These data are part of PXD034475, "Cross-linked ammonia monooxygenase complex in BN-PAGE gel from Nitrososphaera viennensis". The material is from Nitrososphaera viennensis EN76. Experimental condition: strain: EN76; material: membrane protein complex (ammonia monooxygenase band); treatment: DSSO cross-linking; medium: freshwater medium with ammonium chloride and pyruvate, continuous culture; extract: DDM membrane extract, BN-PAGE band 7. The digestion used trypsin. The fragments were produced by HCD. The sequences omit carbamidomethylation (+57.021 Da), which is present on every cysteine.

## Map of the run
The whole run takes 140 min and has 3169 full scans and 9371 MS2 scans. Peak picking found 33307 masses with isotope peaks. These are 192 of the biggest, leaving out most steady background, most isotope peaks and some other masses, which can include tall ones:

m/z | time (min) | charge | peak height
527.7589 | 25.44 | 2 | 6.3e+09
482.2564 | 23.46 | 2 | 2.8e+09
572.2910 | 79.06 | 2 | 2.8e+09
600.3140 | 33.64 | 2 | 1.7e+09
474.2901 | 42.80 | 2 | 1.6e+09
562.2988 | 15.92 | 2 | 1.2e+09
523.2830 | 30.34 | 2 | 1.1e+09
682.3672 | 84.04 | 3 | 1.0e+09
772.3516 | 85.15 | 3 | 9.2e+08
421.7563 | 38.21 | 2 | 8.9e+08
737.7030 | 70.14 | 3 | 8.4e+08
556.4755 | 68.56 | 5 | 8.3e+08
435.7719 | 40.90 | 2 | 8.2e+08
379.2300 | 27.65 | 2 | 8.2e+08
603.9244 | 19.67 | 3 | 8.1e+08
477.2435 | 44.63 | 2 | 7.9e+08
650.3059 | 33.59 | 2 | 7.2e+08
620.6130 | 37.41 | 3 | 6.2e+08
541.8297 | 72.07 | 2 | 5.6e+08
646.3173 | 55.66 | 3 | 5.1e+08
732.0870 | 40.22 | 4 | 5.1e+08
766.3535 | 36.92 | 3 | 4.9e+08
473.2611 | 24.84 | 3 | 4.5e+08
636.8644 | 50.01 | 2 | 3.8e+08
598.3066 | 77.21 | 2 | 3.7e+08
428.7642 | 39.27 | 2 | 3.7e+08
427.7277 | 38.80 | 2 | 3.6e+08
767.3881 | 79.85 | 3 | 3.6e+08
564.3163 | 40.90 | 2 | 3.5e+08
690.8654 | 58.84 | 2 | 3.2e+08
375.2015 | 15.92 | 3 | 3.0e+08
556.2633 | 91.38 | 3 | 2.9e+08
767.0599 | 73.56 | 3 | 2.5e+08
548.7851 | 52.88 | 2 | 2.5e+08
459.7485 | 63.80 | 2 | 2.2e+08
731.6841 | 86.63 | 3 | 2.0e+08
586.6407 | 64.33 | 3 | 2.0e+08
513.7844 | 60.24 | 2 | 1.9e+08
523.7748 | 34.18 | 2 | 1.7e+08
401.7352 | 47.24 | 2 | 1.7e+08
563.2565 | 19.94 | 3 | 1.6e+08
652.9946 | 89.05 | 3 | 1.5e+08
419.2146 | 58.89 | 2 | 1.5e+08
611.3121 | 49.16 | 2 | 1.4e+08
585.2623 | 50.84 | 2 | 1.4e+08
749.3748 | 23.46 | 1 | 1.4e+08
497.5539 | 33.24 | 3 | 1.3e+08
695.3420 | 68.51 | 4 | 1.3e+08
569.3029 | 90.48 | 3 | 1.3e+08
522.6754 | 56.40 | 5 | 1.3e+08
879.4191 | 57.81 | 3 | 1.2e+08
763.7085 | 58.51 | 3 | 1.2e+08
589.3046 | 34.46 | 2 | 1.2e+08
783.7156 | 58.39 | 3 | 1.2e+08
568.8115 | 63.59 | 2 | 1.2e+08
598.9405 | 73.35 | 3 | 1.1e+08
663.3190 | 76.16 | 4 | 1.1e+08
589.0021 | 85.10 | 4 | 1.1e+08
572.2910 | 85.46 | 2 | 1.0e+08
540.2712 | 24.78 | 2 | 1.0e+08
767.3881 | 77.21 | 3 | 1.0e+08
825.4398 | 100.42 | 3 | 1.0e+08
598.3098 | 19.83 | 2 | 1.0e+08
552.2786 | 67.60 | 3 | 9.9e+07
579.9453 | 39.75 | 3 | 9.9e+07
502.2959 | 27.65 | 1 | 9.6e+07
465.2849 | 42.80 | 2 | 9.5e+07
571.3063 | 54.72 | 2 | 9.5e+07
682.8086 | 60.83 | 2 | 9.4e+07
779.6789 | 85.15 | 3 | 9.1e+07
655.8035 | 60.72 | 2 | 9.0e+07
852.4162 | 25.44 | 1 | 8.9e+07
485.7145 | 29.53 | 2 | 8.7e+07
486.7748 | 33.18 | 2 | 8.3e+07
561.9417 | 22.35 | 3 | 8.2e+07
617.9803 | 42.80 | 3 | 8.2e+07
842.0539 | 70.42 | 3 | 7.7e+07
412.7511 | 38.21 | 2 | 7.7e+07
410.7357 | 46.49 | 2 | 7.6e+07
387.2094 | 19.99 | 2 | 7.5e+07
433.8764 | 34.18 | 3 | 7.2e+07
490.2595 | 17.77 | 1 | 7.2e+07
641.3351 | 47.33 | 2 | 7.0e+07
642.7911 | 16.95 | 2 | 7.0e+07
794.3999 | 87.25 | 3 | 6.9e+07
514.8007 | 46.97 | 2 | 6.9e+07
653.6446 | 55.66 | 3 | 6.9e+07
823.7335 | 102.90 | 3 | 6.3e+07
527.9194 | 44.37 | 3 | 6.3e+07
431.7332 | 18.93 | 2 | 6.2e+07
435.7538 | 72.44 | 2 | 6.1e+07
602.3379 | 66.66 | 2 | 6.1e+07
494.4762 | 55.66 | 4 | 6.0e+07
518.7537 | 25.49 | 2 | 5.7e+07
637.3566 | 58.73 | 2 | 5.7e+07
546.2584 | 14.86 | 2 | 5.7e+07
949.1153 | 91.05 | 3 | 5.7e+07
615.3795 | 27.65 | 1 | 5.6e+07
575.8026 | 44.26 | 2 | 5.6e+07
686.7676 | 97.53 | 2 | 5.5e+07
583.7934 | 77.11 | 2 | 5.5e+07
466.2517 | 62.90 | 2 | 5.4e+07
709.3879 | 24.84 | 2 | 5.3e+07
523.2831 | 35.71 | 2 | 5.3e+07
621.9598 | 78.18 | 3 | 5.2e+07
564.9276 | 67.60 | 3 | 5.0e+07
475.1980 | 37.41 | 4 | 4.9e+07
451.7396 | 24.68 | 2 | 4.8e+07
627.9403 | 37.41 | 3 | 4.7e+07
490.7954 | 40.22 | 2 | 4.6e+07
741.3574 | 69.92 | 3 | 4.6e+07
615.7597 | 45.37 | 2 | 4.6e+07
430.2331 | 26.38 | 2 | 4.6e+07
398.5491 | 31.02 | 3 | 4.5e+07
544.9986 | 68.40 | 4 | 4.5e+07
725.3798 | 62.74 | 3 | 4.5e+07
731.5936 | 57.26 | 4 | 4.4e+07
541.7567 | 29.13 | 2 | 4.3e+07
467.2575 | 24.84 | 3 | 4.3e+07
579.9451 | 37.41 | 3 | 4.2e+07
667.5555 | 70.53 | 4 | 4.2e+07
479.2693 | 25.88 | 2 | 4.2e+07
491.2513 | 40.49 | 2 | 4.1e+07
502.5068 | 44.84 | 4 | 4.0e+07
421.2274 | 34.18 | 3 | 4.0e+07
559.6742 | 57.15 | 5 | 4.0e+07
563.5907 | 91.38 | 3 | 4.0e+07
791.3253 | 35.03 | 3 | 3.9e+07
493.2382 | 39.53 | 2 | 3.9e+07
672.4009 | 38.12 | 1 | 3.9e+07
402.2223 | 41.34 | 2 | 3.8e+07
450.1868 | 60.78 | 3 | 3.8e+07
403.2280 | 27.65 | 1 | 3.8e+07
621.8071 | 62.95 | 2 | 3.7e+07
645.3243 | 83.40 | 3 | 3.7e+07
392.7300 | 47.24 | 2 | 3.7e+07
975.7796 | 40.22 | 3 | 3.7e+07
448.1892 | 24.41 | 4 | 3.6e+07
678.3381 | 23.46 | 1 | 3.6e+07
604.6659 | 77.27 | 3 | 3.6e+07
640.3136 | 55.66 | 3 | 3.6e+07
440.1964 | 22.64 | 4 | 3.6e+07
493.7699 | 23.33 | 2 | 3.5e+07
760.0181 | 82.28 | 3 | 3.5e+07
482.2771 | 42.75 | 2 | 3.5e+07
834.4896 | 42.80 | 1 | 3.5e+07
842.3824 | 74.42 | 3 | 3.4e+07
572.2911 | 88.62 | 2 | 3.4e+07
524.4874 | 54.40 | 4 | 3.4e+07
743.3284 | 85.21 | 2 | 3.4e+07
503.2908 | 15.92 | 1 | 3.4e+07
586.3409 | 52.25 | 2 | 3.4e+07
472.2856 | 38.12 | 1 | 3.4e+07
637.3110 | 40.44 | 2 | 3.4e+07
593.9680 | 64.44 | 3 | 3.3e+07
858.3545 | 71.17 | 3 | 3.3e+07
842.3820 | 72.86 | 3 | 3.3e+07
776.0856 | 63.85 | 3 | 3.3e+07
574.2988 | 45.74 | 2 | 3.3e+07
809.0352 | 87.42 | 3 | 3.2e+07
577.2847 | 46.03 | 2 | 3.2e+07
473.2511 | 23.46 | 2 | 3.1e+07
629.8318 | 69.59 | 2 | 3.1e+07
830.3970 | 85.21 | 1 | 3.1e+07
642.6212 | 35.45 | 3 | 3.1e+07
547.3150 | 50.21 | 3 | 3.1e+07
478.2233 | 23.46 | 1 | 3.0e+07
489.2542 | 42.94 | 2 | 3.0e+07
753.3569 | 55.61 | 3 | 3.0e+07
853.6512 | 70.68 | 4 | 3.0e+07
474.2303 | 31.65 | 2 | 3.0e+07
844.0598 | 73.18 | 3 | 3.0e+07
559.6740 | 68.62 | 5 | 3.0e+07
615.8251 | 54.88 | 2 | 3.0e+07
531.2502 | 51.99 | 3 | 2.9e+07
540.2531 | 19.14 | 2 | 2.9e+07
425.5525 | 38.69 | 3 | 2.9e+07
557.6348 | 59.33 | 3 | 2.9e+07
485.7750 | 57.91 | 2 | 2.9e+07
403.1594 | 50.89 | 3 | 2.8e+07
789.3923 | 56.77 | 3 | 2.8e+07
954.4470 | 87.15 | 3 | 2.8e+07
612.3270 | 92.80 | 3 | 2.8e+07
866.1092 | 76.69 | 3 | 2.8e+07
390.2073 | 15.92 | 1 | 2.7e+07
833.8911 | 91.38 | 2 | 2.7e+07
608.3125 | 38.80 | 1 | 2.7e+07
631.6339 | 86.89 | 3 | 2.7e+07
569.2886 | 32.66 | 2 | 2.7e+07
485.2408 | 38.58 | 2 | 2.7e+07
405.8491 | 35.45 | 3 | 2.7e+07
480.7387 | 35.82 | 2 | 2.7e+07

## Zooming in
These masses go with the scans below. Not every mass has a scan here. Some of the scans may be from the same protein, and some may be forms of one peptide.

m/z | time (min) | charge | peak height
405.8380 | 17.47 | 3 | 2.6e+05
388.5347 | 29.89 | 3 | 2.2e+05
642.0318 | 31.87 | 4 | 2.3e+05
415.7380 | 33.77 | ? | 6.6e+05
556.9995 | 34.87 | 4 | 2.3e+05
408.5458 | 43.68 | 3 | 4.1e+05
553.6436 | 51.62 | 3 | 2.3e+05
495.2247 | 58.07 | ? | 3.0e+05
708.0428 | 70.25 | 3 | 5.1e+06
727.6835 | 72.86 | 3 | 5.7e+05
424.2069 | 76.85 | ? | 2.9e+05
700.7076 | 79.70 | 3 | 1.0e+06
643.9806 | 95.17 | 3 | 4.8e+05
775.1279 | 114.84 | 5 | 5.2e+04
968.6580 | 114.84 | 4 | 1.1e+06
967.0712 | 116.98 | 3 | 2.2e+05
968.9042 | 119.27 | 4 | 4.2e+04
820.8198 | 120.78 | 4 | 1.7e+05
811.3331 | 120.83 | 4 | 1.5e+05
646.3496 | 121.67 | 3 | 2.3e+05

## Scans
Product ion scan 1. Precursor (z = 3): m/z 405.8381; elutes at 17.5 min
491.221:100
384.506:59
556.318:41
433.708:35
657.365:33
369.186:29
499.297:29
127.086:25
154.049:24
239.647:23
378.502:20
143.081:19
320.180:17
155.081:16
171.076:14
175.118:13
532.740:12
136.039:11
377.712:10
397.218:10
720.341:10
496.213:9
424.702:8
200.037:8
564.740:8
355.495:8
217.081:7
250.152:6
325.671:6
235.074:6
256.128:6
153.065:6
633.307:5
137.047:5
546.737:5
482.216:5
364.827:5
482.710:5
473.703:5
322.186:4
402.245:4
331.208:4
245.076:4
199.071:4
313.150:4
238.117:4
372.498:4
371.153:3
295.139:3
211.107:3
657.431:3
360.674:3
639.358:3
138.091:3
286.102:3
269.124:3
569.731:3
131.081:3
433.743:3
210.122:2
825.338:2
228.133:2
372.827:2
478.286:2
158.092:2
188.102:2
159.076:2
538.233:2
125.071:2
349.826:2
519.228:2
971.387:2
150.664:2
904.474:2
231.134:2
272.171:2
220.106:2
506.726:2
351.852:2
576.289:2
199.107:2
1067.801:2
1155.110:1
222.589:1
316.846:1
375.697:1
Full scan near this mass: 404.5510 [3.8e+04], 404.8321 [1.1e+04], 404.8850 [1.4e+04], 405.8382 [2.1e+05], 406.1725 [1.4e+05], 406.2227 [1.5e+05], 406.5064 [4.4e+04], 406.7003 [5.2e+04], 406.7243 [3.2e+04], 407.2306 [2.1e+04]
Matched peaks: 491.22 [y8++]; 384.51 [precursor-CH4SO+++]; 433.71 [y7++]; 369.19 [y6++]; 239.65 [y3++]; 171.08 [b2-CH4SO+]; 175.12 [y1+]; 532.74 [y9-CH4SO++]; 720.34 [y6-NH3+]; 424.70 [y7-H2O++]; 564.74 [y9++]; 325.67 [y5++]; 235.07 [b2+]; 633.31 [y5-NH3+]; 482.22 [y8-H2O++]; 482.71 [y8-NH3++]; 322.19 [y2+]; 360.67 [y6-NH3++]; 286.10 [b3-CH4SO+]; 478.29 [y3+]; 158.09 [y1-NH3+]; 231.13 [y3-NH3++]; 576.29 [y4-NH3+]
Peptide: SM[Oxidation]DESGDRFR, very high, 99%

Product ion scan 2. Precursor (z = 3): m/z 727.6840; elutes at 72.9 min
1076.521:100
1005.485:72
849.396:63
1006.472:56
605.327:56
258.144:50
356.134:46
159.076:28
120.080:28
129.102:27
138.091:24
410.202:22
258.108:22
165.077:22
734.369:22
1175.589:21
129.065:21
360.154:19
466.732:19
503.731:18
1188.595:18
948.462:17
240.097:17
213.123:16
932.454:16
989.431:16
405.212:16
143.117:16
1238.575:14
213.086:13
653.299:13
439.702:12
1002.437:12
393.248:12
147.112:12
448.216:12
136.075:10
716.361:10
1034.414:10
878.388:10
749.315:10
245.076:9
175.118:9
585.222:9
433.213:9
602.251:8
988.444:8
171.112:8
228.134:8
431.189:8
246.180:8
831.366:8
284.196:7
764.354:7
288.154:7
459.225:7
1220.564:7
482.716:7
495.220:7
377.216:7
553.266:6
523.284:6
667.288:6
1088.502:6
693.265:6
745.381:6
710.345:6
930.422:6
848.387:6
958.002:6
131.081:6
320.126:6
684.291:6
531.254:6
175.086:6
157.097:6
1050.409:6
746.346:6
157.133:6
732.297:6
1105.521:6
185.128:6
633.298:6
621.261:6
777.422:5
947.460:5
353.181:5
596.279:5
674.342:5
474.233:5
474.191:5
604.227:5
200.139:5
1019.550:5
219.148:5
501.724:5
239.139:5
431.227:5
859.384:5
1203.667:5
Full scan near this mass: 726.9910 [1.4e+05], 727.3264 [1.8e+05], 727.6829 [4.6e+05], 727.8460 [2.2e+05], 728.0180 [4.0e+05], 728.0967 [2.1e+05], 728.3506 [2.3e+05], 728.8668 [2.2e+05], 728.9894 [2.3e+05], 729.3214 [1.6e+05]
Matched peaks: 1076.52 [y10+]; 1005.49 [y9+]; 849.40 [y7+]; 605.33 [y5+]; 258.14 [b3+]; 159.08 [b2+]; 120.08 [F immonium]; 129.10 [y1-H2O+]; 734.37 [y6+]; 1175.59 [y11+]; 129.07 [internal AG]; 360.15 [internal PDF]; 948.46 [y8+]; 989.43 [b10-NH3+]; 405.21 [b4+]; 143.12 [internal VA-CO]; 213.09 [internal PD]; 393.25 [y3+]; 147.11 [y1+]; 716.36 [y6-H2O+]; 245.08 [internal DE]; 988.44 [b10-H2O+]; 171.11 [internal VA]; 228.13 [internal QV]; 246.18 [y2+]; 764.35 [b8+]; 459.23 [internal PDFV]; 377.22 [a4+]; 1088.50 [b11-NH3+]; 131.08 [a2+]; 531.25 [b6-H2O+]; 157.10 [internal GV]; 746.35 [b8-H2O+]; 1105.52 [b11+]; 474.23 [b5-H2O+]; 200.14 [internal QV-CO]
Peptide: TGVFSGTNNQVAGVDEPDFVK, very high, 99%

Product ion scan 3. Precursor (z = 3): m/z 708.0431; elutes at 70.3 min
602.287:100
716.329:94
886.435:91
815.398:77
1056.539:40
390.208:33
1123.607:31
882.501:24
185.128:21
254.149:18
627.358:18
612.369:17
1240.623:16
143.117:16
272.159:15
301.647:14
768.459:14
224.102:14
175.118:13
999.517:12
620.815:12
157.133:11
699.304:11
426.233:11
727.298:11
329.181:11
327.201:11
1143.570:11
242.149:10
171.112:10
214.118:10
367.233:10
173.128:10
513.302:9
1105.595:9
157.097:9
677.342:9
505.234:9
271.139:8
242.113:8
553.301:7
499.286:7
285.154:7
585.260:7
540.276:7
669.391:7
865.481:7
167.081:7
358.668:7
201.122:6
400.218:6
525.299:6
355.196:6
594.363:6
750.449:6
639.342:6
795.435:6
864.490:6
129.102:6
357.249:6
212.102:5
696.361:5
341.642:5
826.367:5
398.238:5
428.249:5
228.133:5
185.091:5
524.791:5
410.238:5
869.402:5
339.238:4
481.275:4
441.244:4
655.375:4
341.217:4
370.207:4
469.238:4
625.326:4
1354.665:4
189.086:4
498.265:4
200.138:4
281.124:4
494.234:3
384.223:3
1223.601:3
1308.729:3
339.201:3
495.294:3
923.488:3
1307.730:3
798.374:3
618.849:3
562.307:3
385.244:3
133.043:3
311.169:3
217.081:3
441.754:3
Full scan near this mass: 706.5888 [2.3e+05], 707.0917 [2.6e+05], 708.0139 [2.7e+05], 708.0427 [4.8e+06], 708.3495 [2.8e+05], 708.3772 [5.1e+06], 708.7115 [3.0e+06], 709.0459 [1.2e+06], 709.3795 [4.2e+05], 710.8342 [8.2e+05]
Matched peaks: 602.29 [y5+]; 716.33 [y6+]; 886.44 [y8+]; 815.40 [y7+]; 1056.54 [y10+]; 390.21 [y3+]; 1123.61 [b12+]; 882.50 [b9+]; 185.13 [b2+]; 254.15 [b3-H2O+]; 612.37 [b6+]; 1240.62 [y12+]; 143.12 [internal GI-CO]; 272.16 [b3+]; 301.65 [y5++]; 768.46 [b8+]; 224.10 [internal PSG-H2O]; 175.12 [y1+]; 999.52 [y9+]; 620.82 [y12++]; 157.13 [a2+]; 699.30 [y6-NH3+]; 426.23 [internal PSGIA]; 329.18 [internal SIQ]; 1143.57 [y11+]; 242.15 [internal IQ]; 171.11 [internal GI]; 214.12 [internal VN]; 367.23 [b4-H2O+]; 173.13 [internal SI-CO]; 513.30 [b5+]; 1105.60 [b12-H2O+]; 157.10 [internal VG]; 505.23 [y4+]; 271.14 [internal GVN]; 242.11 [internal PSG]; 285.15 [internal QVG]; 585.26 [y5-NH3+]; 669.39 [b7+]; 865.48 [b9-NH3+]; 167.08 [internal PS-H2O]; 358.67 [y6++]; 201.12 [internal SI]; 400.22 [internal ASIQ]; 525.30 [internal PSGIAV]; 355.20 [internal PSGI]; 594.36 [b6-H2O+]; 750.45 [b8-H2O+]; 864.49 [b9-H2O+]; 129.10 [internal VG-CO]; 357.25 [a4+]; 212.10 [internal NP]; 398.24 [internal IQVG]; 428.25 [internal SIQV]; 228.13 [internal QV]; 185.09 [internal PS]; 869.40 [y8-NH3+]; 341.22 [internal IQV]; 370.21 [internal VGVN]; 1354.67 [y13+]; 189.09 [internal DT-CO]; 200.14 [internal QV-CO]; 384.22 [internal QVGV]; 1223.60 [y12-NH3+]; 1308.73 [b14+ 13C]; 495.29 [b5-H2O+]; 1307.73 [b14+]; 798.37 [y7-NH3+]; 385.24 [b4+]; 311.17 [internal VNP]; 217.08 [internal DT]
Peptide: IASIQVGVNPSGIAVNPDTNR, very high, 99%

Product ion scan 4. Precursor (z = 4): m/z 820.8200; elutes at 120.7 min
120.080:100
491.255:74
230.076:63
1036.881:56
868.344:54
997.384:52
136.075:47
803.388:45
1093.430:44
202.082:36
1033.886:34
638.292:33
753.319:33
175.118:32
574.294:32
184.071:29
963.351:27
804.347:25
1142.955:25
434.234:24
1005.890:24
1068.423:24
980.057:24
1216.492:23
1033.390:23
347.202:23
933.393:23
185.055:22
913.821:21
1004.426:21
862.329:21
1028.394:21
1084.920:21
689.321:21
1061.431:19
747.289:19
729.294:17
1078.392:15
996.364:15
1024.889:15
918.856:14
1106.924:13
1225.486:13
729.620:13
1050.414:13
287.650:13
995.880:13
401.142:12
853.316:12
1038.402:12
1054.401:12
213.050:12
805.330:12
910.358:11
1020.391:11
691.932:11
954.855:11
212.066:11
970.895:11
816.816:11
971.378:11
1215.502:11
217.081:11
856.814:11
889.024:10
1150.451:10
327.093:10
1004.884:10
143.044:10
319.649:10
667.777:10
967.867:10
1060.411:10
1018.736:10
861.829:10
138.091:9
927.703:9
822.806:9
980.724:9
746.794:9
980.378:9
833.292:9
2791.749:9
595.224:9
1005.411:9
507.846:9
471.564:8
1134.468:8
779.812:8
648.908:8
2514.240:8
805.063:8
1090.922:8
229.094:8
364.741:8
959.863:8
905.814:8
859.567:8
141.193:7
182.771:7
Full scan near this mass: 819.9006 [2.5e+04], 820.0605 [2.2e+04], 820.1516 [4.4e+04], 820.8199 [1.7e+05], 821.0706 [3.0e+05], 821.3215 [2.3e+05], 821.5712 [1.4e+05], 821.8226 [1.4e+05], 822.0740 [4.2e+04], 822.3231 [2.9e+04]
Matched peaks: 120.08 [F immonium]; 491.26 [y5+]; 230.08 [b2+]; 1036.88 [y18++]; 868.34 [y8+]; 997.38 [y9+]; 136.08 [Y immonium]; 1093.43 [y19++]; 202.08 [a2+]; 638.29 [y6+]; 753.32 [y7+]; 175.12 [y1+]; 574.29 [y6-CH4SO+]; 963.35 [y17++]; 804.35 [y8-CH4SO+]; 1142.96 [y20++]; 434.23 [y4+]; 1068.42 [y10+]; 347.20 [y3+]; 933.39 [y9-CH4SO+]; 913.82 [y16++]; 1004.43 [y10-CH4SO+]; 1084.92 [y19-NH3++]; 689.32 [y7-CH4SO+]; 1061.43 [y19-CH4SO++]; 1078.39 [b10-NH3+]; 996.36 [b9+]; 1050.41 [y10-H2O+]; 287.65 [y6-CH4SO++]; 401.14 [b4+]; 213.05 [b2-NH3+]; 212.07 [b2-H2O+]; 1215.50 [y11+]; 217.08 [internal TD]; 327.09 [b3-NH3+]; 1004.88 [y18-CH4SO++]; 319.65 [y6++]; 833.29 [b8+]; 779.81 [y14++]
Peptide: NDNGTDSEYVIFVDDVEDFAEDDM[Oxidation]GSATR plus a calcium ion in place of two protons (+37.947 Da), site not determined, high, 90%

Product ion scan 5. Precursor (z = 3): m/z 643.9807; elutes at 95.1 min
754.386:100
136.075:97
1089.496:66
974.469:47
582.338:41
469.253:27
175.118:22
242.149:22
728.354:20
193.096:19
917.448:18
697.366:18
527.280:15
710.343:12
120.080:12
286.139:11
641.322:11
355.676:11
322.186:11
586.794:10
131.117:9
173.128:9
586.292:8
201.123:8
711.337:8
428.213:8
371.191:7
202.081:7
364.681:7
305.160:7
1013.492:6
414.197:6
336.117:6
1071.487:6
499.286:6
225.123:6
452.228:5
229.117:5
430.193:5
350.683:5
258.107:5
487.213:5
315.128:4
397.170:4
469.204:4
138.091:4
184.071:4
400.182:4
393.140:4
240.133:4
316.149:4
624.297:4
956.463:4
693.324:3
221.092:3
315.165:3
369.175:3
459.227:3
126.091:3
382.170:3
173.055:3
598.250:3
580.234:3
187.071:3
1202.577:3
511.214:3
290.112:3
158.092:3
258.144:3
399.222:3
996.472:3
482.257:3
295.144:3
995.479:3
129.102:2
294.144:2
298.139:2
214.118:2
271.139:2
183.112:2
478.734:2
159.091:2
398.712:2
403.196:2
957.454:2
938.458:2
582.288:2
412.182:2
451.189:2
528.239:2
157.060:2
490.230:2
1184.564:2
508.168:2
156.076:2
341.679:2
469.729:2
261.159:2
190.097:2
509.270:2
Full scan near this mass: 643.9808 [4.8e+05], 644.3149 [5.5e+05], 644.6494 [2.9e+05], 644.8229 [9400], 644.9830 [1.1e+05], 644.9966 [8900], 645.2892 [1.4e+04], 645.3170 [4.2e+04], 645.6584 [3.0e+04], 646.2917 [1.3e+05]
Matched peaks: 754.39 [y6+]; 136.08 [Y immonium]; 1089.50 [y9+]; 974.47 [y8+]; 582.34 [y4+]; 469.25 [y3+]; 175.12 [y1+]; 242.15 [b2+]; 728.35 [b7+]; 193.10 [internal GY-CO]; 917.45 [y7+]; 697.37 [y5+]; 527.28 [b5+]; 710.34 [b7-H2O+]; 120.08 [F immonium]; 286.14 [internal EGV]; 641.32 [b6+]; 322.19 [y2+]; 173.13 [internal SL-CO]; 201.12 [internal SL]; 428.21 [b4+]; 371.19 [b3+]; 202.08 [internal NS]; 305.16 [y2-NH3+]; 1013.49 [b10+]; 414.20 [internal QEGV]; 336.12 [internal DGY]; 1071.49 [y9-H2O+]; 499.29 [a5+]; 225.12 [b2-NH3+]; 452.23 [y3-NH3+]; 229.12 [internal LD]; 430.19 [internal NSLD]; 258.11 [internal QE]; 315.13 [internal QEG]; 184.07 [internal NS-H2O]; 400.18 [internal EGVN]; 393.14 [internal DGYG]; 316.15 [internal SLD]; 624.30 [b6-NH3+]; 956.46 [b9+]; 693.32 [y12-H2O++]; 221.09 [internal GY]; 315.17 [internal NSL]; 459.23 [y7++]; 173.06 [internal DG]; 187.07 [internal EG]; 1202.58 [y10+]; 158.09 [y1-NH3+]; 295.14 [internal FF]; 995.48 [b10-H2O+]; 298.14 [internal SLD-H2O]; 214.12 [internal VN]; 271.14 [internal GVN]; 183.11 [internal SL-H2O]; 478.73 [y8-H2O++]; 938.46 [b9-H2O+]; 1184.56 [y10-H2O+]; 261.16 [internal IF]; 509.27 [b5-H2O+]
Peptide: IQEGVNSLDGYGDIFFR, very high, 99%

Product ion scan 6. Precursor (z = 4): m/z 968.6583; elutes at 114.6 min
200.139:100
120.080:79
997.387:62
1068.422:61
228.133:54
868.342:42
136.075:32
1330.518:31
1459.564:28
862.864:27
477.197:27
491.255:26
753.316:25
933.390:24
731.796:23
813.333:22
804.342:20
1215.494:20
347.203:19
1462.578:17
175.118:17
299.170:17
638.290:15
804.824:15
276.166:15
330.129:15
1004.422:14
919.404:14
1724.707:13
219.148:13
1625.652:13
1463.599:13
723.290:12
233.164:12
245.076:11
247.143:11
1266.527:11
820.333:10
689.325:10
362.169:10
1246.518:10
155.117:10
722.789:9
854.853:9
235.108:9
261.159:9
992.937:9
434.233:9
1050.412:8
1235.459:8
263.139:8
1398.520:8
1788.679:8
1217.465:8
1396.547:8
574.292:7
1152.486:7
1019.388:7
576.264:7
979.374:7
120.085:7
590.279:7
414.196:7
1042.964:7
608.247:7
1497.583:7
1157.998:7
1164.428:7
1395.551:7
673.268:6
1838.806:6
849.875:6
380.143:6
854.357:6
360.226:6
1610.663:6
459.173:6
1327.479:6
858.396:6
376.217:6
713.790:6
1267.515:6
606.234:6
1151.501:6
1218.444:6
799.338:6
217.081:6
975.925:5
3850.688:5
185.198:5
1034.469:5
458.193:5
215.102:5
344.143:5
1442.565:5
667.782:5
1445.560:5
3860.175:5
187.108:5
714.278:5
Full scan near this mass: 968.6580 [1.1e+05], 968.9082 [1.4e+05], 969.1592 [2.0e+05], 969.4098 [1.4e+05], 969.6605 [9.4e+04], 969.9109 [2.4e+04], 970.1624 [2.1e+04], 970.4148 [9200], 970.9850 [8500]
Against scan 4, the neutral mass is about 591.35 Da heavier. The peaks in common include scan 4's y4+, y5+, y6+, y7+, y8+, y9+, y10+ and y11+.
Matched peaks: 200.14 [a2+]; 120.08 [F immonium]; 997.39 [y9+]; 1068.42 [y10+]; 228.13 [b2+]; 868.34 [y8+]; 136.08 [Y immonium]; 1330.52 [y12+]; 1459.56 [y13+]; 862.86 [b16++]; 477.20 [internal FVDD]; 491.26 [y5+]; 753.32 [y7+]; 933.39 [y9-CH4SO+]; 731.80 [b14++]; 813.33 [b15++]; 804.34 [y8-CH4SO+]; 1215.49 [y11+]; 347.20 [y3+]; 1462.58 [b14+]; 175.12 [y1+]; 299.17 [b3+]; 638.29 [y6+]; 804.82 [b15-NH3++]; 276.17 [y2+]; 330.13 [internal VDD]; 1004.42 [y10-CH4SO+]; 919.40 [b17++]; 1724.71 [b16+]; 219.15 [internal FV-CO]; 1625.65 [b15+]; 723.29 [b14-NH3++]; 233.16 [internal IF-CO]; 245.08 [internal ED]; 247.14 [internal FV]; 362.17 [internal FVD]; 1246.52 [b12+]; 722.79 [b14-H2O++]; 854.85 [b16-NH3++ 13C]; 261.16 [internal IF]; 992.94 [b18++]; 434.23 [y4+]; 1050.41 [y10-H2O+]; 263.14 [internal YV]; 1788.68 [y16+]; 574.29 [y6-CH4SO+]; 979.37 [y9-H2O+]; 414.20 [b4+]; 608.25 [y11++]; 380.14 [internal SEY]; 854.36 [b16-NH3++]; 360.23 [internal VIF]; 459.17 [internal DDVE]; 858.40 [b8+]; 217.08 [internal TD]; 215.10 [internal VD]; 344.14 [internal DVE]; 1445.56 [b14-NH3+]; 187.11 [internal VD-CO]
Peptide: NIADSKNDN[Deamidated]GTDSEYVIFVDDVEDFAEDDM[Oxidation]GSATR, high, 90%

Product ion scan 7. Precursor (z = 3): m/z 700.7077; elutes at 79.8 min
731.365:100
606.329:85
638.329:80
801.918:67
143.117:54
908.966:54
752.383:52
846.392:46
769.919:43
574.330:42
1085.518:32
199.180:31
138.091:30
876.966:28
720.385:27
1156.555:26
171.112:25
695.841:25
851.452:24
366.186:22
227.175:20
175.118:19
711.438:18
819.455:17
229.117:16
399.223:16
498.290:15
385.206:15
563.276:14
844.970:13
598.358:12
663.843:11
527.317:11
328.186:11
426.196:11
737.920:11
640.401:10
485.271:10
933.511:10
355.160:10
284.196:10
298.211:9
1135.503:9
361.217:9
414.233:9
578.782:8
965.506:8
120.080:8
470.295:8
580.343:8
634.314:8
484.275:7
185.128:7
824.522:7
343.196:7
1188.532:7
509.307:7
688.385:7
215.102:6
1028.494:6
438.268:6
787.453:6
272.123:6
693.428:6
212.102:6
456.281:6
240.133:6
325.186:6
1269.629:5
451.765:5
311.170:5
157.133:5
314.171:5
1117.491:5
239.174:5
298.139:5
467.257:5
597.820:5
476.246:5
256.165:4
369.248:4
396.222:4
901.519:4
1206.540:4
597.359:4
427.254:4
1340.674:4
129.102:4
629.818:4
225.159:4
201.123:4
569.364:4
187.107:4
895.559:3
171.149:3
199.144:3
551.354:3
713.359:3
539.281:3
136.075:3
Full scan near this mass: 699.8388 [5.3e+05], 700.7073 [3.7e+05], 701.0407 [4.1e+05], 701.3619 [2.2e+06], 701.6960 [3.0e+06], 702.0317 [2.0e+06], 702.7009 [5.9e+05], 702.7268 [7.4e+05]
Matched peaks: 606.33 [y10-CH4SO++]; 638.33 [y10++]; 801.92 [y13++]; 143.12 [a2+]; 908.97 [y15++]; 752.38 [y12++]; 769.92 [y13-CH4SO++]; 876.97 [y15-CH4SO++]; 720.39 [y12-CH4SO++]; 171.11 [b2+]; 695.84 [y11++]; 851.45 [y14++]; 175.12 [y1+]; 819.46 [y14-CH4SO++]; 399.22 [b4+]; 498.29 [b5+]; 663.84 [y11-CH4SO++]; 328.19 [internal IDV]; 933.51 [y16-CH4SO++]; 284.20 [b3+]; 965.51 [y16++]; 470.30 [a5+]; 451.77 [y7++]; 314.17 [internal DVV]; 597.36 [b6+]; 427.25 [internal IDVV]; 629.82 [y10-NH3++]; 569.36 [a6+]
Peptide: GIIDVVIDPM[Oxidation]ETRPM[Oxidation]IIR, very high, 99%

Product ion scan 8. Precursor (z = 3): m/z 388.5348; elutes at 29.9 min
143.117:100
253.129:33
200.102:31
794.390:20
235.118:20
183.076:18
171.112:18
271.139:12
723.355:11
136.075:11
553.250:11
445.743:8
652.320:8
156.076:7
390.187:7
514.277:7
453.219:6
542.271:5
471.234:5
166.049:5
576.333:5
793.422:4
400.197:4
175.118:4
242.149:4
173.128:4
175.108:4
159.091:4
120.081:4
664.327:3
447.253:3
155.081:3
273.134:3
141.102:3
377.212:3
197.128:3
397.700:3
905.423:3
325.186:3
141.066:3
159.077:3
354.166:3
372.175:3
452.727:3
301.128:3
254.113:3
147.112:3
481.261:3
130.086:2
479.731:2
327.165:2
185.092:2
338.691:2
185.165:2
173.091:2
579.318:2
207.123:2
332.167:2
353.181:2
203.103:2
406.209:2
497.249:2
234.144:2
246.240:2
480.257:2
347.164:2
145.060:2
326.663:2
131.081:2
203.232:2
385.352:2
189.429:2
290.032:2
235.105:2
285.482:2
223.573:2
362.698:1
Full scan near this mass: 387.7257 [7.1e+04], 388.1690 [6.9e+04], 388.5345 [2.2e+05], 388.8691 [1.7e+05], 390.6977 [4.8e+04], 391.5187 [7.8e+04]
Matched peaks: 143.12 [a2+]; 253.13 [y2+]; 200.10 [internal AQ]; 794.39 [y7+]; 235.12 [y2-H2O+]; 171.11 [b2+]; 271.14 [internal AQA]; 723.36 [y6+]; 136.08 [Y immonium]; 553.25 [y4+]; 652.32 [y5+]; 156.08 [y1+]; 390.19 [y3+]; 453.22 [y8-NH3++]; 471.23 [internal AVYH]; 400.20 [internal VYH]; 242.15 [b3+]; 273.13 [internal YH-CO]; 397.70 [y7++]; 905.42 [y8-NH3+]; 372.18 [y3-H2O+]; 301.13 [internal YH]; 353.18 [b4-NH3+]; 497.25 [y9++]; 326.66 [y5++]
Peptide: GIAQAAVYHPH, very high, 99%

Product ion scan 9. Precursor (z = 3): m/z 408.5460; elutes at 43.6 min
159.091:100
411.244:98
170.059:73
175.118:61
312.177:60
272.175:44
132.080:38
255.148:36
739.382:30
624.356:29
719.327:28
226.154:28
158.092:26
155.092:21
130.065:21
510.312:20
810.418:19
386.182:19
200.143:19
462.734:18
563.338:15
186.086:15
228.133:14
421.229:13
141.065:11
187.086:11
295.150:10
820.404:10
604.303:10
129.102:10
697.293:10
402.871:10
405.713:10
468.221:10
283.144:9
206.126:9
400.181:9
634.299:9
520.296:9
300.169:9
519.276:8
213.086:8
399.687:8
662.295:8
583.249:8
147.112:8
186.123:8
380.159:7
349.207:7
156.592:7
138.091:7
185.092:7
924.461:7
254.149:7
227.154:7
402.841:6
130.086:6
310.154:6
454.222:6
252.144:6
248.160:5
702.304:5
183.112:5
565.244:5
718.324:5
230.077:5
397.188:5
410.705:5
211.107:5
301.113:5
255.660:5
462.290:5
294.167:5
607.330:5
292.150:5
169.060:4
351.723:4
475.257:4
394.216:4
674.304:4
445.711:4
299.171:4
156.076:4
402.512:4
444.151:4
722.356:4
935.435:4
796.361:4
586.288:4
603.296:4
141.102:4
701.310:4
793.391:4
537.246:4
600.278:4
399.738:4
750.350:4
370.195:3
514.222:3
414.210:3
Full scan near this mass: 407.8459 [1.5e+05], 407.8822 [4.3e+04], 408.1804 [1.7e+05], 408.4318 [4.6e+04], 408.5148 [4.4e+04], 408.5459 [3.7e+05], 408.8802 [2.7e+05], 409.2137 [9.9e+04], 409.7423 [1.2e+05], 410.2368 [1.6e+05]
Matched peaks: 159.09 [W immonium]; 411.24 [y3+]; 175.12 [y1+]; 312.18 [y2+]; 272.18 [a2+]; 739.38 [y6+]; 624.36 [y5+]; 158.09 [y1-NH3+]; 510.31 [y4+]; 810.42 [y7+]; 462.73 [y8++]; 186.09 [internal NA]; 228.13 [internal LN]; 295.15 [y2-NH3+]; 697.29 [b6-NH3+]; 402.87 [precursor-NH3+++]; 405.71 [y7++]; 468.22 [b4-NH3+]; 206.13 [y3++]; 400.18 [internal ADNV]; 300.17 [b2+]; 519.28 [y9++]; 583.25 [b5-NH3+]; 156.59 [y2++]; 924.46 [y8+]; 454.22 [y8-NH3++]; 230.08 [internal DN]; 397.19 [b3-NH3+]; 301.11 [internal NAD]; 255.66 [y4++]; 294.17 [y2-H2O+]; 607.33 [y5-NH3+]; 394.22 [y3-NH3+]; 299.17 [internal LNA]; 722.36 [y6-NH3+]; 796.36 [b7-NH3+]; 793.39 [y7-NH3+]; 600.28 [b5+]; 370.20 [y6++]; 414.21 [b3+]
Peptide: WLNADNVVHR, very high, 99%

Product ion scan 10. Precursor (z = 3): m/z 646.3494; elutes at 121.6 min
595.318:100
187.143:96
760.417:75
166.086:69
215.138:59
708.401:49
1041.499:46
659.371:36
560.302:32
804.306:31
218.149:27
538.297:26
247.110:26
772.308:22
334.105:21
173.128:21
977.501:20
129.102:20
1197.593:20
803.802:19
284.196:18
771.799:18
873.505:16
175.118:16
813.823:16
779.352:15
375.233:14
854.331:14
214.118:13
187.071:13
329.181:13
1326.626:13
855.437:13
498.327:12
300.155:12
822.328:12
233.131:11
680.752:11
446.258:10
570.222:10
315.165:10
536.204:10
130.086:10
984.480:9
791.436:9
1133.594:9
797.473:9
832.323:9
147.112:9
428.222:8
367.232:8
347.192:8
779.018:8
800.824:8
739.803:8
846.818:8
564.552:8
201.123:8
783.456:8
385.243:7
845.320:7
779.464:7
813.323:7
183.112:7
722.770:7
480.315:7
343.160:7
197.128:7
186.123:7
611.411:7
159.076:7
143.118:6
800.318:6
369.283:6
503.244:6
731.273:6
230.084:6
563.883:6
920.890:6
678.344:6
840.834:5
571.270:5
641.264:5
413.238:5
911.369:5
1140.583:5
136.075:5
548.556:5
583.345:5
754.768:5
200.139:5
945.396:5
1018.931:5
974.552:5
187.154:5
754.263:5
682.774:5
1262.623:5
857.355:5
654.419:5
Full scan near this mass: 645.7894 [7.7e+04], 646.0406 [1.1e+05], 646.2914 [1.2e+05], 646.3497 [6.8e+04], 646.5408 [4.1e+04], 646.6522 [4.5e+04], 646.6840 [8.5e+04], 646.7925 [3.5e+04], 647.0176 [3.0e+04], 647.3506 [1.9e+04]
Matched peaks: 595.32 [y5+]; 187.14 [a2+]; 215.14 [b2+]; 708.40 [y6+]; 1041.50 [y9+]; 538.30 [y4+]; 334.11 [internal GEM[Oxidation]]; 977.50 [y9-CH4SO+]; 1197.59 [y11+]; 284.20 [internal LLG]; 175.12 [y1+]; 375.23 [y3+]; 214.12 [internal GVG]; 1326.63 [y12+]; 855.44 [y7+]; 498.33 [b5+]; 300.16 [internal IEG]; 984.48 [y8+]; 791.44 [y7-CH4SO+]; 1133.59 [y11-CH4SO+]; 797.47 [b8+]; 428.22 [y7++]; 367.23 [b4-H2O+]; 385.24 [b4+]; 779.46 [b8-H2O+]; 480.32 [b5-H2O+]; 343.16 [internal EGVG]; 197.13 [b2-H2O+]; 611.41 [b6+]; 413.24 [internal GLIE]; 136.08 [Y immonium]
Peptide: TLLGLIEGVGEM[Oxidation]LGYTVR, very high, 99%

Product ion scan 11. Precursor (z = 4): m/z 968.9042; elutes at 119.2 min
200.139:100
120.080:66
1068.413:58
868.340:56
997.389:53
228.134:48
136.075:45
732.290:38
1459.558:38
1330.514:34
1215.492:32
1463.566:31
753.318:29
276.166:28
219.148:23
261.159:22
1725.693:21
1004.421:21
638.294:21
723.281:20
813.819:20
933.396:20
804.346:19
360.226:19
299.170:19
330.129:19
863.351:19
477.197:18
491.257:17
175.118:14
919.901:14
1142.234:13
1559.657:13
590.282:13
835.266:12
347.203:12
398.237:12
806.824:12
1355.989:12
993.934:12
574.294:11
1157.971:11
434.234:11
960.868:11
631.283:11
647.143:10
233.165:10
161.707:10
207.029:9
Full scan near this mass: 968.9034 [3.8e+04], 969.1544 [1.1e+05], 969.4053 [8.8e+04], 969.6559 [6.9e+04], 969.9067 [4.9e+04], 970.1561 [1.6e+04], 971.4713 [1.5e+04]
Against scan 6, this peptide measures about 0.98 Da heavier. Recurring here: that scan's y6+, y7+, y8+, y9+, y10+, y11+, y12+ and y13+. Shifted by that mass, divided by the ion's charge: that scan's b14+ to 1463.57, b14++ to 732.29, b15++ to 813.82, b16+ to 1725.69, b16++ to 863.35.
Matched peaks: 200.14 [a2+]; 120.08 [F immonium]; 1068.41 [y10+]; 868.34 [y8+]; 997.39 [y9+]; 228.13 [b2+]; 136.08 [Y immonium]; 732.29 [b14++]; 1459.56 [y13+]; 1330.51 [y12+]; 1215.49 [y11+]; 1463.57 [b14+]; 753.32 [y7+]; 276.17 [y2+]; 261.16 [internal IF]; 1725.69 [b16+]; 1004.42 [y10-CH4SO+]; 638.29 [y6+]; 723.28 [b14-H2O++]; 813.82 [b15++]; 804.35 [y8-CH4SO+]; 360.23 [internal VIF]; 299.17 [b3+]; 330.13 [internal VDD]; 863.35 [b16++]; 477.20 [internal FVDD]; 491.26 [y5+]; 175.12 [y1+]; 919.90 [b17++]; 347.20 [y3+]; 574.29 [y6-CH4SO+]; 434.23 [y4+]; 233.17 [internal IF-CO]
Peptide: NIADSKN[Deamidated]DN[Deamidated]GTDSEYVIFVDDVEDFAEDDM[Oxidation]GSATR, high, 85%

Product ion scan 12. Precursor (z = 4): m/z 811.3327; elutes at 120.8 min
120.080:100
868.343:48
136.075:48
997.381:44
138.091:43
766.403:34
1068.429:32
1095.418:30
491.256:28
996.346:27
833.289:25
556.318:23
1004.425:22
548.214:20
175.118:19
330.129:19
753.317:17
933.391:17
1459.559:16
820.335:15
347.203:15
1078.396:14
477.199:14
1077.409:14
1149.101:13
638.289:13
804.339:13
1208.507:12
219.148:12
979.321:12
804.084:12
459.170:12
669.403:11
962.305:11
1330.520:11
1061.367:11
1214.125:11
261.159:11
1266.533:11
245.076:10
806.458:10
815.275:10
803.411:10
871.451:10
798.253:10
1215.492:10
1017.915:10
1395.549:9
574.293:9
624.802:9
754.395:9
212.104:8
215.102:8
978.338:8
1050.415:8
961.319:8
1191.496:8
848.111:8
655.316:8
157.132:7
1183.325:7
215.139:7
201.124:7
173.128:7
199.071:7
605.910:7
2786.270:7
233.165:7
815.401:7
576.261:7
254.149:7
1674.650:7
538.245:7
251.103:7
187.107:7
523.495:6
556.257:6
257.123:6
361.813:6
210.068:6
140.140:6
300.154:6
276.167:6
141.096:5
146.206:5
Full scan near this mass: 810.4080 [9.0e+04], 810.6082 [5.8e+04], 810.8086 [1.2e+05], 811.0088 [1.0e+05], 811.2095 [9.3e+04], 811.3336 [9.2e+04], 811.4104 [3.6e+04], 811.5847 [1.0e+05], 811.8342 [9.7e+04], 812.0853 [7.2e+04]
Against scan 4, the neutral mass is about 37.95 Da lighter. Shared peaks include scan 4's y3+, y5+, y6+, y7+, y8+, y9+, y10+ and y11+. Shifted by that mass, divided by the ion's charge: scan 4's y18++ to 1017.92.
Matched peaks: 120.08 [F immonium]; 868.34 [y8+]; 136.08 [Y immonium]; 997.38 [y9+]; 1068.43 [y10+]; 1095.42 [b10+]; 491.26 [y5+]; 996.35 [b9+]; 833.29 [b8+]; 1004.43 [y10-CH4SO+]; 175.12 [y1+]; 330.13 [internal VDD]; 753.32 [y7+]; 933.39 [y9-CH4SO+]; 1459.56 [y13+]; 347.20 [y3+]; 1078.40 [b10-NH3+]; 477.20 [internal FVDD]; 1077.41 [b10-H2O+]; 638.29 [y6+]; 1208.51 [b11+]; 979.32 [b9-NH3+]; 459.17 [internal DDVE]; 1330.52 [y12+]; 261.16 [internal IF]; 245.08 [internal ED]; 815.28 [b8-H2O+]; 1215.49 [y11+]; 1017.92 [y18++]; 574.29 [y6-CH4SO+]; 215.10 [internal VD]; 978.34 [b9-H2O+]; 1050.42 [y10-H2O+]; 233.17 [internal IF-CO]; 187.11 [internal VD-CO]; 276.17 [y2+]
Peptide: NDNGTDSEYVIFVDDVEDFAEDDM[Oxidation]GSATR, very high, 99%

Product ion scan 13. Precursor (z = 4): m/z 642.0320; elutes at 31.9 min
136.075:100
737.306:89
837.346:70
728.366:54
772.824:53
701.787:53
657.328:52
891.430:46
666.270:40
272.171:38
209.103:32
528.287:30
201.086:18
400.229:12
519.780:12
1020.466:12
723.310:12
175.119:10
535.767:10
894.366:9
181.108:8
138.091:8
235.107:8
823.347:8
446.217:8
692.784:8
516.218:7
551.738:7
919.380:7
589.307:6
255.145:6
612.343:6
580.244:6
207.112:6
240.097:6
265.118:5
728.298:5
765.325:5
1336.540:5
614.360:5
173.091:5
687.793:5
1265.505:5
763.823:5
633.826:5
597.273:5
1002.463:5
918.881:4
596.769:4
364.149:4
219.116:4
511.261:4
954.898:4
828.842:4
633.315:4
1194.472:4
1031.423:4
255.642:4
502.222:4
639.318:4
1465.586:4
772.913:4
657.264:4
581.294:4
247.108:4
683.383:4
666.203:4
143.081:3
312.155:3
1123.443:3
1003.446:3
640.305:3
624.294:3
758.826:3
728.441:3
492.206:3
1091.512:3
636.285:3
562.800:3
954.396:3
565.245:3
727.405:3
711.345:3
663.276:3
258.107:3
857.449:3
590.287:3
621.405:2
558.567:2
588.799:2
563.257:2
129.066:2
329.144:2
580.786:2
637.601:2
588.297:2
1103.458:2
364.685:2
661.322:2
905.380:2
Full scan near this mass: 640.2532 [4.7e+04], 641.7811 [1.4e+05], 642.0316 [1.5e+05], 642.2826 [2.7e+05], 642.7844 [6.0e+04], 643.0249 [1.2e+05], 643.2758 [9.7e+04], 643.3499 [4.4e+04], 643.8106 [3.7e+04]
Matched peaks: 136.08 [Y immonium]; 737.31 [b17++]; 837.35 [b19++]; 728.37 [y6+]; 772.82 [b18++]; 701.79 [b16++]; 657.33 [y5+]; 891.43 [y7+]; 666.27 [b15++]; 272.17 [y2+]; 209.10 [b2+]; 528.29 [y4+]; 201.09 [internal AE]; 400.23 [y3+]; 1020.47 [y8+]; 723.31 [y14-NH3++]; 175.12 [y1+]; 894.37 [b10+]; 181.11 [a2+]; 235.11 [internal YA]; 446.22 [y7++]; 692.78 [b16-H2O++]; 516.22 [b11++]; 551.74 [b12++]; 919.38 [b20++ 13C]; 255.15 [y2-NH3+]; 580.24 [b13++]; 207.11 [internal YA-CO]; 240.10 [internal EQ-H2O]; 728.30 [b17-H2O++]; 765.33 [b9+]; 173.09 [internal AE-CO]; 763.82 [b18-H2O++]; 1002.46 [y8-H2O+]; 918.88 [b20++]; 364.15 [internal AEY]; 511.26 [y4-NH3+]; 954.90 [b21++ 13C]; 1031.42 [b11+]; 502.22 [y8-NH3++]; 639.32 [y5-H2O+]; 657.26 [b15-H2O++]; 143.08 [internal AA]; 1003.45 [y8-NH3+]; 640.31 [y5-NH3+]; 758.83 [y15-NH3++]; 492.21 [internal YAEQ]; 1091.51 [y9+]; 636.29 [b8+]; 954.40 [b21++]; 565.25 [b7+]; 711.35 [y6-NH3+]; 258.11 [internal EQ]; 558.57 [b19+++]; 129.07 [internal AG]; 329.14 [internal QAE]; 364.69 [y6++]
Peptide: HAGGGGQAEEHAGGDAAAEYAEQQPR as its M+1 isotope, very high, 99%

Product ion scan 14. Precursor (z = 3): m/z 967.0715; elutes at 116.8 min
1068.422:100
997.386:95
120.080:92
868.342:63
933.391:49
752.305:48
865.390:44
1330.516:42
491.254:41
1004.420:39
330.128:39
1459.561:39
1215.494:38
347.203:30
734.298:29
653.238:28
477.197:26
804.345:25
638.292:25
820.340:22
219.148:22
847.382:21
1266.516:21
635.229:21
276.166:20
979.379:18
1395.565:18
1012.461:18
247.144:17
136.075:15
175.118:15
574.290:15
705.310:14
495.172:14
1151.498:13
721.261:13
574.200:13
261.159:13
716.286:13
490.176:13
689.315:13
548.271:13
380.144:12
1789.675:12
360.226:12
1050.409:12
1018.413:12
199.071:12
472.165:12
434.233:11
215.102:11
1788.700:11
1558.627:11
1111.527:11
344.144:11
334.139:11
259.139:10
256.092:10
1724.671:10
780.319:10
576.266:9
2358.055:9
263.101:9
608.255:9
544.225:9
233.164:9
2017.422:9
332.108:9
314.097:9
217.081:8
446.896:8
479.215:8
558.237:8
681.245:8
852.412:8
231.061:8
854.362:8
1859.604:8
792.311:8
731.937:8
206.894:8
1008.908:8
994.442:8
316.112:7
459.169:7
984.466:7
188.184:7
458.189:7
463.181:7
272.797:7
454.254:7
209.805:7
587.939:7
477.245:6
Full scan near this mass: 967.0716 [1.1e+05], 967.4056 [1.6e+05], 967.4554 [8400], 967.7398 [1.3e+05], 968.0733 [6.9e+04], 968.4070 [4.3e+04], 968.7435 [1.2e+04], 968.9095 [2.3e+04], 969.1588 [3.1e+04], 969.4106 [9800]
Compared with scan 12, this peptide measures about 343.11 Da lighter. Shared peaks include scan 12's y5+, y6+, y8+, y9+, y10+, y11+, y12+ and y13+. Shifted by that mass: scan 12's b8+ to 490.18 (b5+ here), b9+ to 653.24 (b6+ here), b10+ to 752.31 (b7+ here), b11+ to 865.39 (b8+ here).
Matched peaks: 1068.42 [y10+]; 997.39 [y9+]; 120.08 [F immonium]; 868.34 [y8+]; 933.39 [y9-CH4SO+]; 752.31 [b7+]; 865.39 [b8+]; 1330.52 [y12+]; 491.25 [y5+]; 1004.42 [y10-CH4SO+]; 330.13 [internal VDD]; 1459.56 [y13+]; 1215.49 [y11+]; 347.20 [y3+]; 734.30 [b7-H2O+]; 653.24 [b6+]; 477.20 [internal FVDD]; 804.35 [y8-CH4SO+]; 638.29 [y6+]; 219.15 [internal FV-CO]; 847.38 [b8-H2O+]; 1266.52 [y12-CH4SO+]; 635.23 [b6-H2O+]; 276.17 [y2+]; 979.38 [y9-H2O+]; 1395.57 [y13-CH4SO+]; 1012.46 [b9+]; 247.14 [internal FV]; 136.08 [Y immonium]; 175.12 [y1+]; 574.29 [y6-CH4SO+]; 495.17 [internal DSEY]; 1151.50 [y11-CH4SO+]; 261.16 [internal IF]; 490.18 [b5+]; 689.32 [y7-CH4SO+]; 380.14 [internal SEY]; 360.23 [internal VIF]; 1050.41 [y10-H2O+]; 199.07 [internal TD-H2O]; 472.17 [b5-H2O+]; 434.23 [y4+]; 215.10 [internal VD]; 1558.63 [y14+]; 1111.53 [b10+]; 344.14 [internal DVE]; 334.14 [internal DFA]; 259.14 [y2-NH3+]; 256.09 [b3-H2O+]; 1724.67 [y16-CH4SO+]; 263.10 [internal DF]; 608.26 [y11++]; 233.16 [internal IF-CO]; 332.11 [internal DSE]; 314.10 [internal DSE-H2O]; 217.08 [internal TD]; 479.22 [internal SEYV]; 231.06 [internal DD]; 1008.91 [y18-H2O++]; 994.44 [b9-H2O+]; 316.11 [internal AED]; 459.17 [internal DDVE]; 984.47 [a9+]; 463.18 [internal EDFA]
Peptide: GTDSEYVIFVDDVEDFAEDDM[Oxidation]GSATR, very high, 99%

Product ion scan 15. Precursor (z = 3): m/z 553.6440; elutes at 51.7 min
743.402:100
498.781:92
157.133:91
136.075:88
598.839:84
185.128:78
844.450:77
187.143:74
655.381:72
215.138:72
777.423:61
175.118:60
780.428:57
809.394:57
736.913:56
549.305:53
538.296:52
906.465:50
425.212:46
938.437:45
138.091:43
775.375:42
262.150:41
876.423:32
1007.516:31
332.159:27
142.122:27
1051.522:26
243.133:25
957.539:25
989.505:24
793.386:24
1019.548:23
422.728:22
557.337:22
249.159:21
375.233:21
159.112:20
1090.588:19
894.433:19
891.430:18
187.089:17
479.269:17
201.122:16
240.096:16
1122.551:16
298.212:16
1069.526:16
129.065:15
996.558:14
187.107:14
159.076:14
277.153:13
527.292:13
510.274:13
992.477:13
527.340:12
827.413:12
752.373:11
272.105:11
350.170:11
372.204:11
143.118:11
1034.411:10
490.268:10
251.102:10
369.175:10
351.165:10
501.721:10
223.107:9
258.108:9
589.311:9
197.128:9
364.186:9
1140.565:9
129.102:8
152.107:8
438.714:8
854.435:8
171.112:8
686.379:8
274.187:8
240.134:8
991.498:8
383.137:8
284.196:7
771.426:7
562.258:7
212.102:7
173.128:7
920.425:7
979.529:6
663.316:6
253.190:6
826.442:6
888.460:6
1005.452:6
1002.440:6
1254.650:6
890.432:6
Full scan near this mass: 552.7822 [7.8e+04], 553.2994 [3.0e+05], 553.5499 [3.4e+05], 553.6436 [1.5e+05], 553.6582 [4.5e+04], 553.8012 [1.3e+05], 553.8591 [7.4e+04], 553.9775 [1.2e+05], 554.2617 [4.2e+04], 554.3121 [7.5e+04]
Matched peaks: 498.78 [y9++]; 136.08 [Y immonium]; 598.84 [y11++]; 655.38 [y12++]; 175.12 [y1+]; 780.43 [y14++]; 736.91 [y13++]; 549.31 [y10++]; 332.16 [b3-H2O+]; 159.11 [a2+]; 996.56 [y9+]; 187.11 [b2+]; 527.34 [y4+]; 350.17 [b3+]; 490.27 [y9-NH3++]; 364.19 [internal SYL]; 771.43 [y14-H2O++]; 979.53 [y9-NH3+]
Peptide: VSYLVTPGSVEPVRR, very high, 99%

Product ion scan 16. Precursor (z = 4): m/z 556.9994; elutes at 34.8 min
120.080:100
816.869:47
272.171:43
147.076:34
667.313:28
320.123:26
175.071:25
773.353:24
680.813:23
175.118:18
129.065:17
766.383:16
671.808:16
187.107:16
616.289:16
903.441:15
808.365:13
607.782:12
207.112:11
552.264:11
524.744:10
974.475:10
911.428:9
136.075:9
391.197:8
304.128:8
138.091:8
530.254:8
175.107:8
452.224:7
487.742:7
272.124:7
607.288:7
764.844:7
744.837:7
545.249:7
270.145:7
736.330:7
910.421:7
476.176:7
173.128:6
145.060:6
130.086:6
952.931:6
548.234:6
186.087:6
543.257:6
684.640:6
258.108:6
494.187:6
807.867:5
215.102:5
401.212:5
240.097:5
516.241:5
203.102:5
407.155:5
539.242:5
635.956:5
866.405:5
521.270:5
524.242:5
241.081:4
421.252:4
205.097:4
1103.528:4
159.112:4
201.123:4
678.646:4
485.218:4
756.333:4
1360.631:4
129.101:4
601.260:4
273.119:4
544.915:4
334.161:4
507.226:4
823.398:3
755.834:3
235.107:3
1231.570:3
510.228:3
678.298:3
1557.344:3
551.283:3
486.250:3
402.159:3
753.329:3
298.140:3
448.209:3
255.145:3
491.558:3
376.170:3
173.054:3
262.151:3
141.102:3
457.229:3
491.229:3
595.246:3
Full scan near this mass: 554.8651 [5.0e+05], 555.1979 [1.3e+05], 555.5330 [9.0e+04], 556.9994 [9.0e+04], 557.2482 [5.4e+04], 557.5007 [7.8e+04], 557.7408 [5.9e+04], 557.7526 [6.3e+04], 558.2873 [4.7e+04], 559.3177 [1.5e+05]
Matched peaks: 120.08 [F immonium]; 816.87 [y14++]; 272.17 [y2+]; 147.08 [a2+]; 667.31 [y5+]; 320.12 [internal FGD]; 175.07 [b2+]; 773.35 [y13++]; 680.81 [y11++]; 175.12 [y1+]; 766.38 [y6+]; 671.81 [y11-H2O++]; 187.11 [internal VS]; 616.29 [y10++]; 903.44 [y7+]; 607.78 [y10-NH3++]; 207.11 [internal SF-CO]; 552.26 [y9++]; 974.48 [y8+]; 304.13 [b3-H2O+]; 530.25 [y4+]; 452.22 [y7++]; 487.74 [y8++]; 272.12 [internal GDV]; 607.29 [y10-H2O++]; 764.84 [y13-NH3++]; 744.84 [y12++]; 545.25 [y14+++ 13C]; 736.33 [y12-NH3++]; 476.18 [b5-H2O+]; 145.06 [internal SG]; 186.09 [internal GQ]; 543.26 [y9-H2O++]; 258.11 [internal QE]; 494.19 [b5+]; 807.87 [y14-H2O++]; 215.10 [internal DV]; 401.21 [y3+]; 240.10 [internal QE-H2O]; 407.16 [internal SFGD]; 866.41 [y15++]; 205.10 [internal FG]; 1103.53 [y9+]; 159.11 [internal VS-CO]; 1360.63 [y11+]; 273.12 [internal SGQ]; 544.92 [y14+++]; 334.16 [y5++]; 235.11 [internal SF]; 1231.57 [y10+]; 402.16 [internal SGQE]; 255.15 [y2-NH3+]; 173.05 [internal GD]
Peptide: SSFGDVSGQEQEAHVHEEPR, very high, 99%

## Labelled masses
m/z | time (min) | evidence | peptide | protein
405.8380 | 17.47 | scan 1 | SM[Oxidation]DESGDRFR | Beta propeller domain containing protein (A0A060HML7)
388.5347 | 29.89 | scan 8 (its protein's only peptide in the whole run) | GIAQAAVYHPH | rpl2p (rests on one peptide)
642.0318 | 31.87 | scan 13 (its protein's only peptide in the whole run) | HAGGGGQAEEHAGGDAAAEYAEQQPR as its M+1 isotope | Putative chaperone DnaJ (A0A060HHP6) (rests on one peptide)
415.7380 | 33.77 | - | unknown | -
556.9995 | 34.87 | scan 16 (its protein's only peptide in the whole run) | SSFGDVSGQEQEAHVHEEPR | Putative chaperone DnaJ (A0A060HHP6) (rests on one peptide)
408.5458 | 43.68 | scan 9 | WLNADNVVHR | Uncharacterized protein (A0A060HIU4)
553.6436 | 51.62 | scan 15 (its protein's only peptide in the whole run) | VSYLVTPGSVEPVRR | uvrD (rests on one peptide)
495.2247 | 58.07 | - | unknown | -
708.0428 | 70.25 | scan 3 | IASIQVGVNPSGIAVNPDTNR | 40-residue YVTN family beta-propeller repeat protein (A0A060HIV7)
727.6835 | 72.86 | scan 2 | TGVFSGTNNQVAGVDEPDFVK | Beta propeller domain containing protein (A0A060HML7)
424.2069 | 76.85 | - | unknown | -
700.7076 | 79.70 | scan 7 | GIIDVVIDPM[Oxidation]ETRPM[Oxidation]IIR | accB
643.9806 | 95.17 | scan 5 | IQEGVNSLDGYGDIFFR | accB
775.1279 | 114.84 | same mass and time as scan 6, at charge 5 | NIADSKNDN[Deamidated]GTDSEYVIFVDDVEDFAEDDM[Oxidation]GSATR | PEFG-CTERM sorting domain-containing protein (A0A060HPV9)
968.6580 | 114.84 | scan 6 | NIADSKNDN[Deamidated]GTDSEYVIFVDDVEDFAEDDM[Oxidation]GSATR | PEFG-CTERM sorting domain-containing protein (A0A060HPV9)
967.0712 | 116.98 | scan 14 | GTDSEYVIFVDDVEDFAEDDM[Oxidation]GSATR | PEFG-CTERM sorting domain-containing protein (A0A060HPV9)
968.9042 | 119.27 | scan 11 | NIADSKN[Deamidated]DN[Deamidated]GTDSEYVIFVDDVEDFAEDDM[Oxidation]GSATR | PEFG-CTERM sorting domain-containing protein (A0A060HPV9)
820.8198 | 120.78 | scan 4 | NDNGTDSEYVIFVDDVEDFAEDDM[Oxidation]GSATR and a calcium ion in place of two protons (+37.947 Da), position not fixed by the fragments | PEFG-CTERM sorting domain-containing protein (A0A060HPV9)
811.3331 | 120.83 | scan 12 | NDNGTDSEYVIFVDDVEDFAEDDM[Oxidation]GSATR | PEFG-CTERM sorting domain-containing protein (A0A060HPV9)
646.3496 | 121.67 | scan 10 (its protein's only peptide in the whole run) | TLLGLIEGVGEM[Oxidation]LGYTVR | Major facilitator superfamily MFS-1 (A0A060HLY4) (rests on one peptide)

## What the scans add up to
- Scans 1 and 2: 2 peptides of Beta propeller domain containing protein (NVIE_002220, A0A060HML7). These scans cover residues 139-159 and 476-485 of its 766 residues.
- Scans 4, 6, 11, 12 and 14: 3 peptides of PEFG-CTERM sorting domain-containing protein (NVIE_013530, A0A060HPV9). These scans cover residues 182-216 of its 271 residues.
- Scans 5 and 7: 2 peptides of Acetyl-CoA/ propionyl-CoA carboxylase, carboxyltransferase subunit (accB, A0A060HG54). These scans cover residues 132-148 and 475-492 of its 514 residues.
- Scans 13 and 16: 2 peptides of Putative chaperone DnaJ (NVIE_018630, A0A060HHP6). These scans cover residues 73-118 of its 218 residues.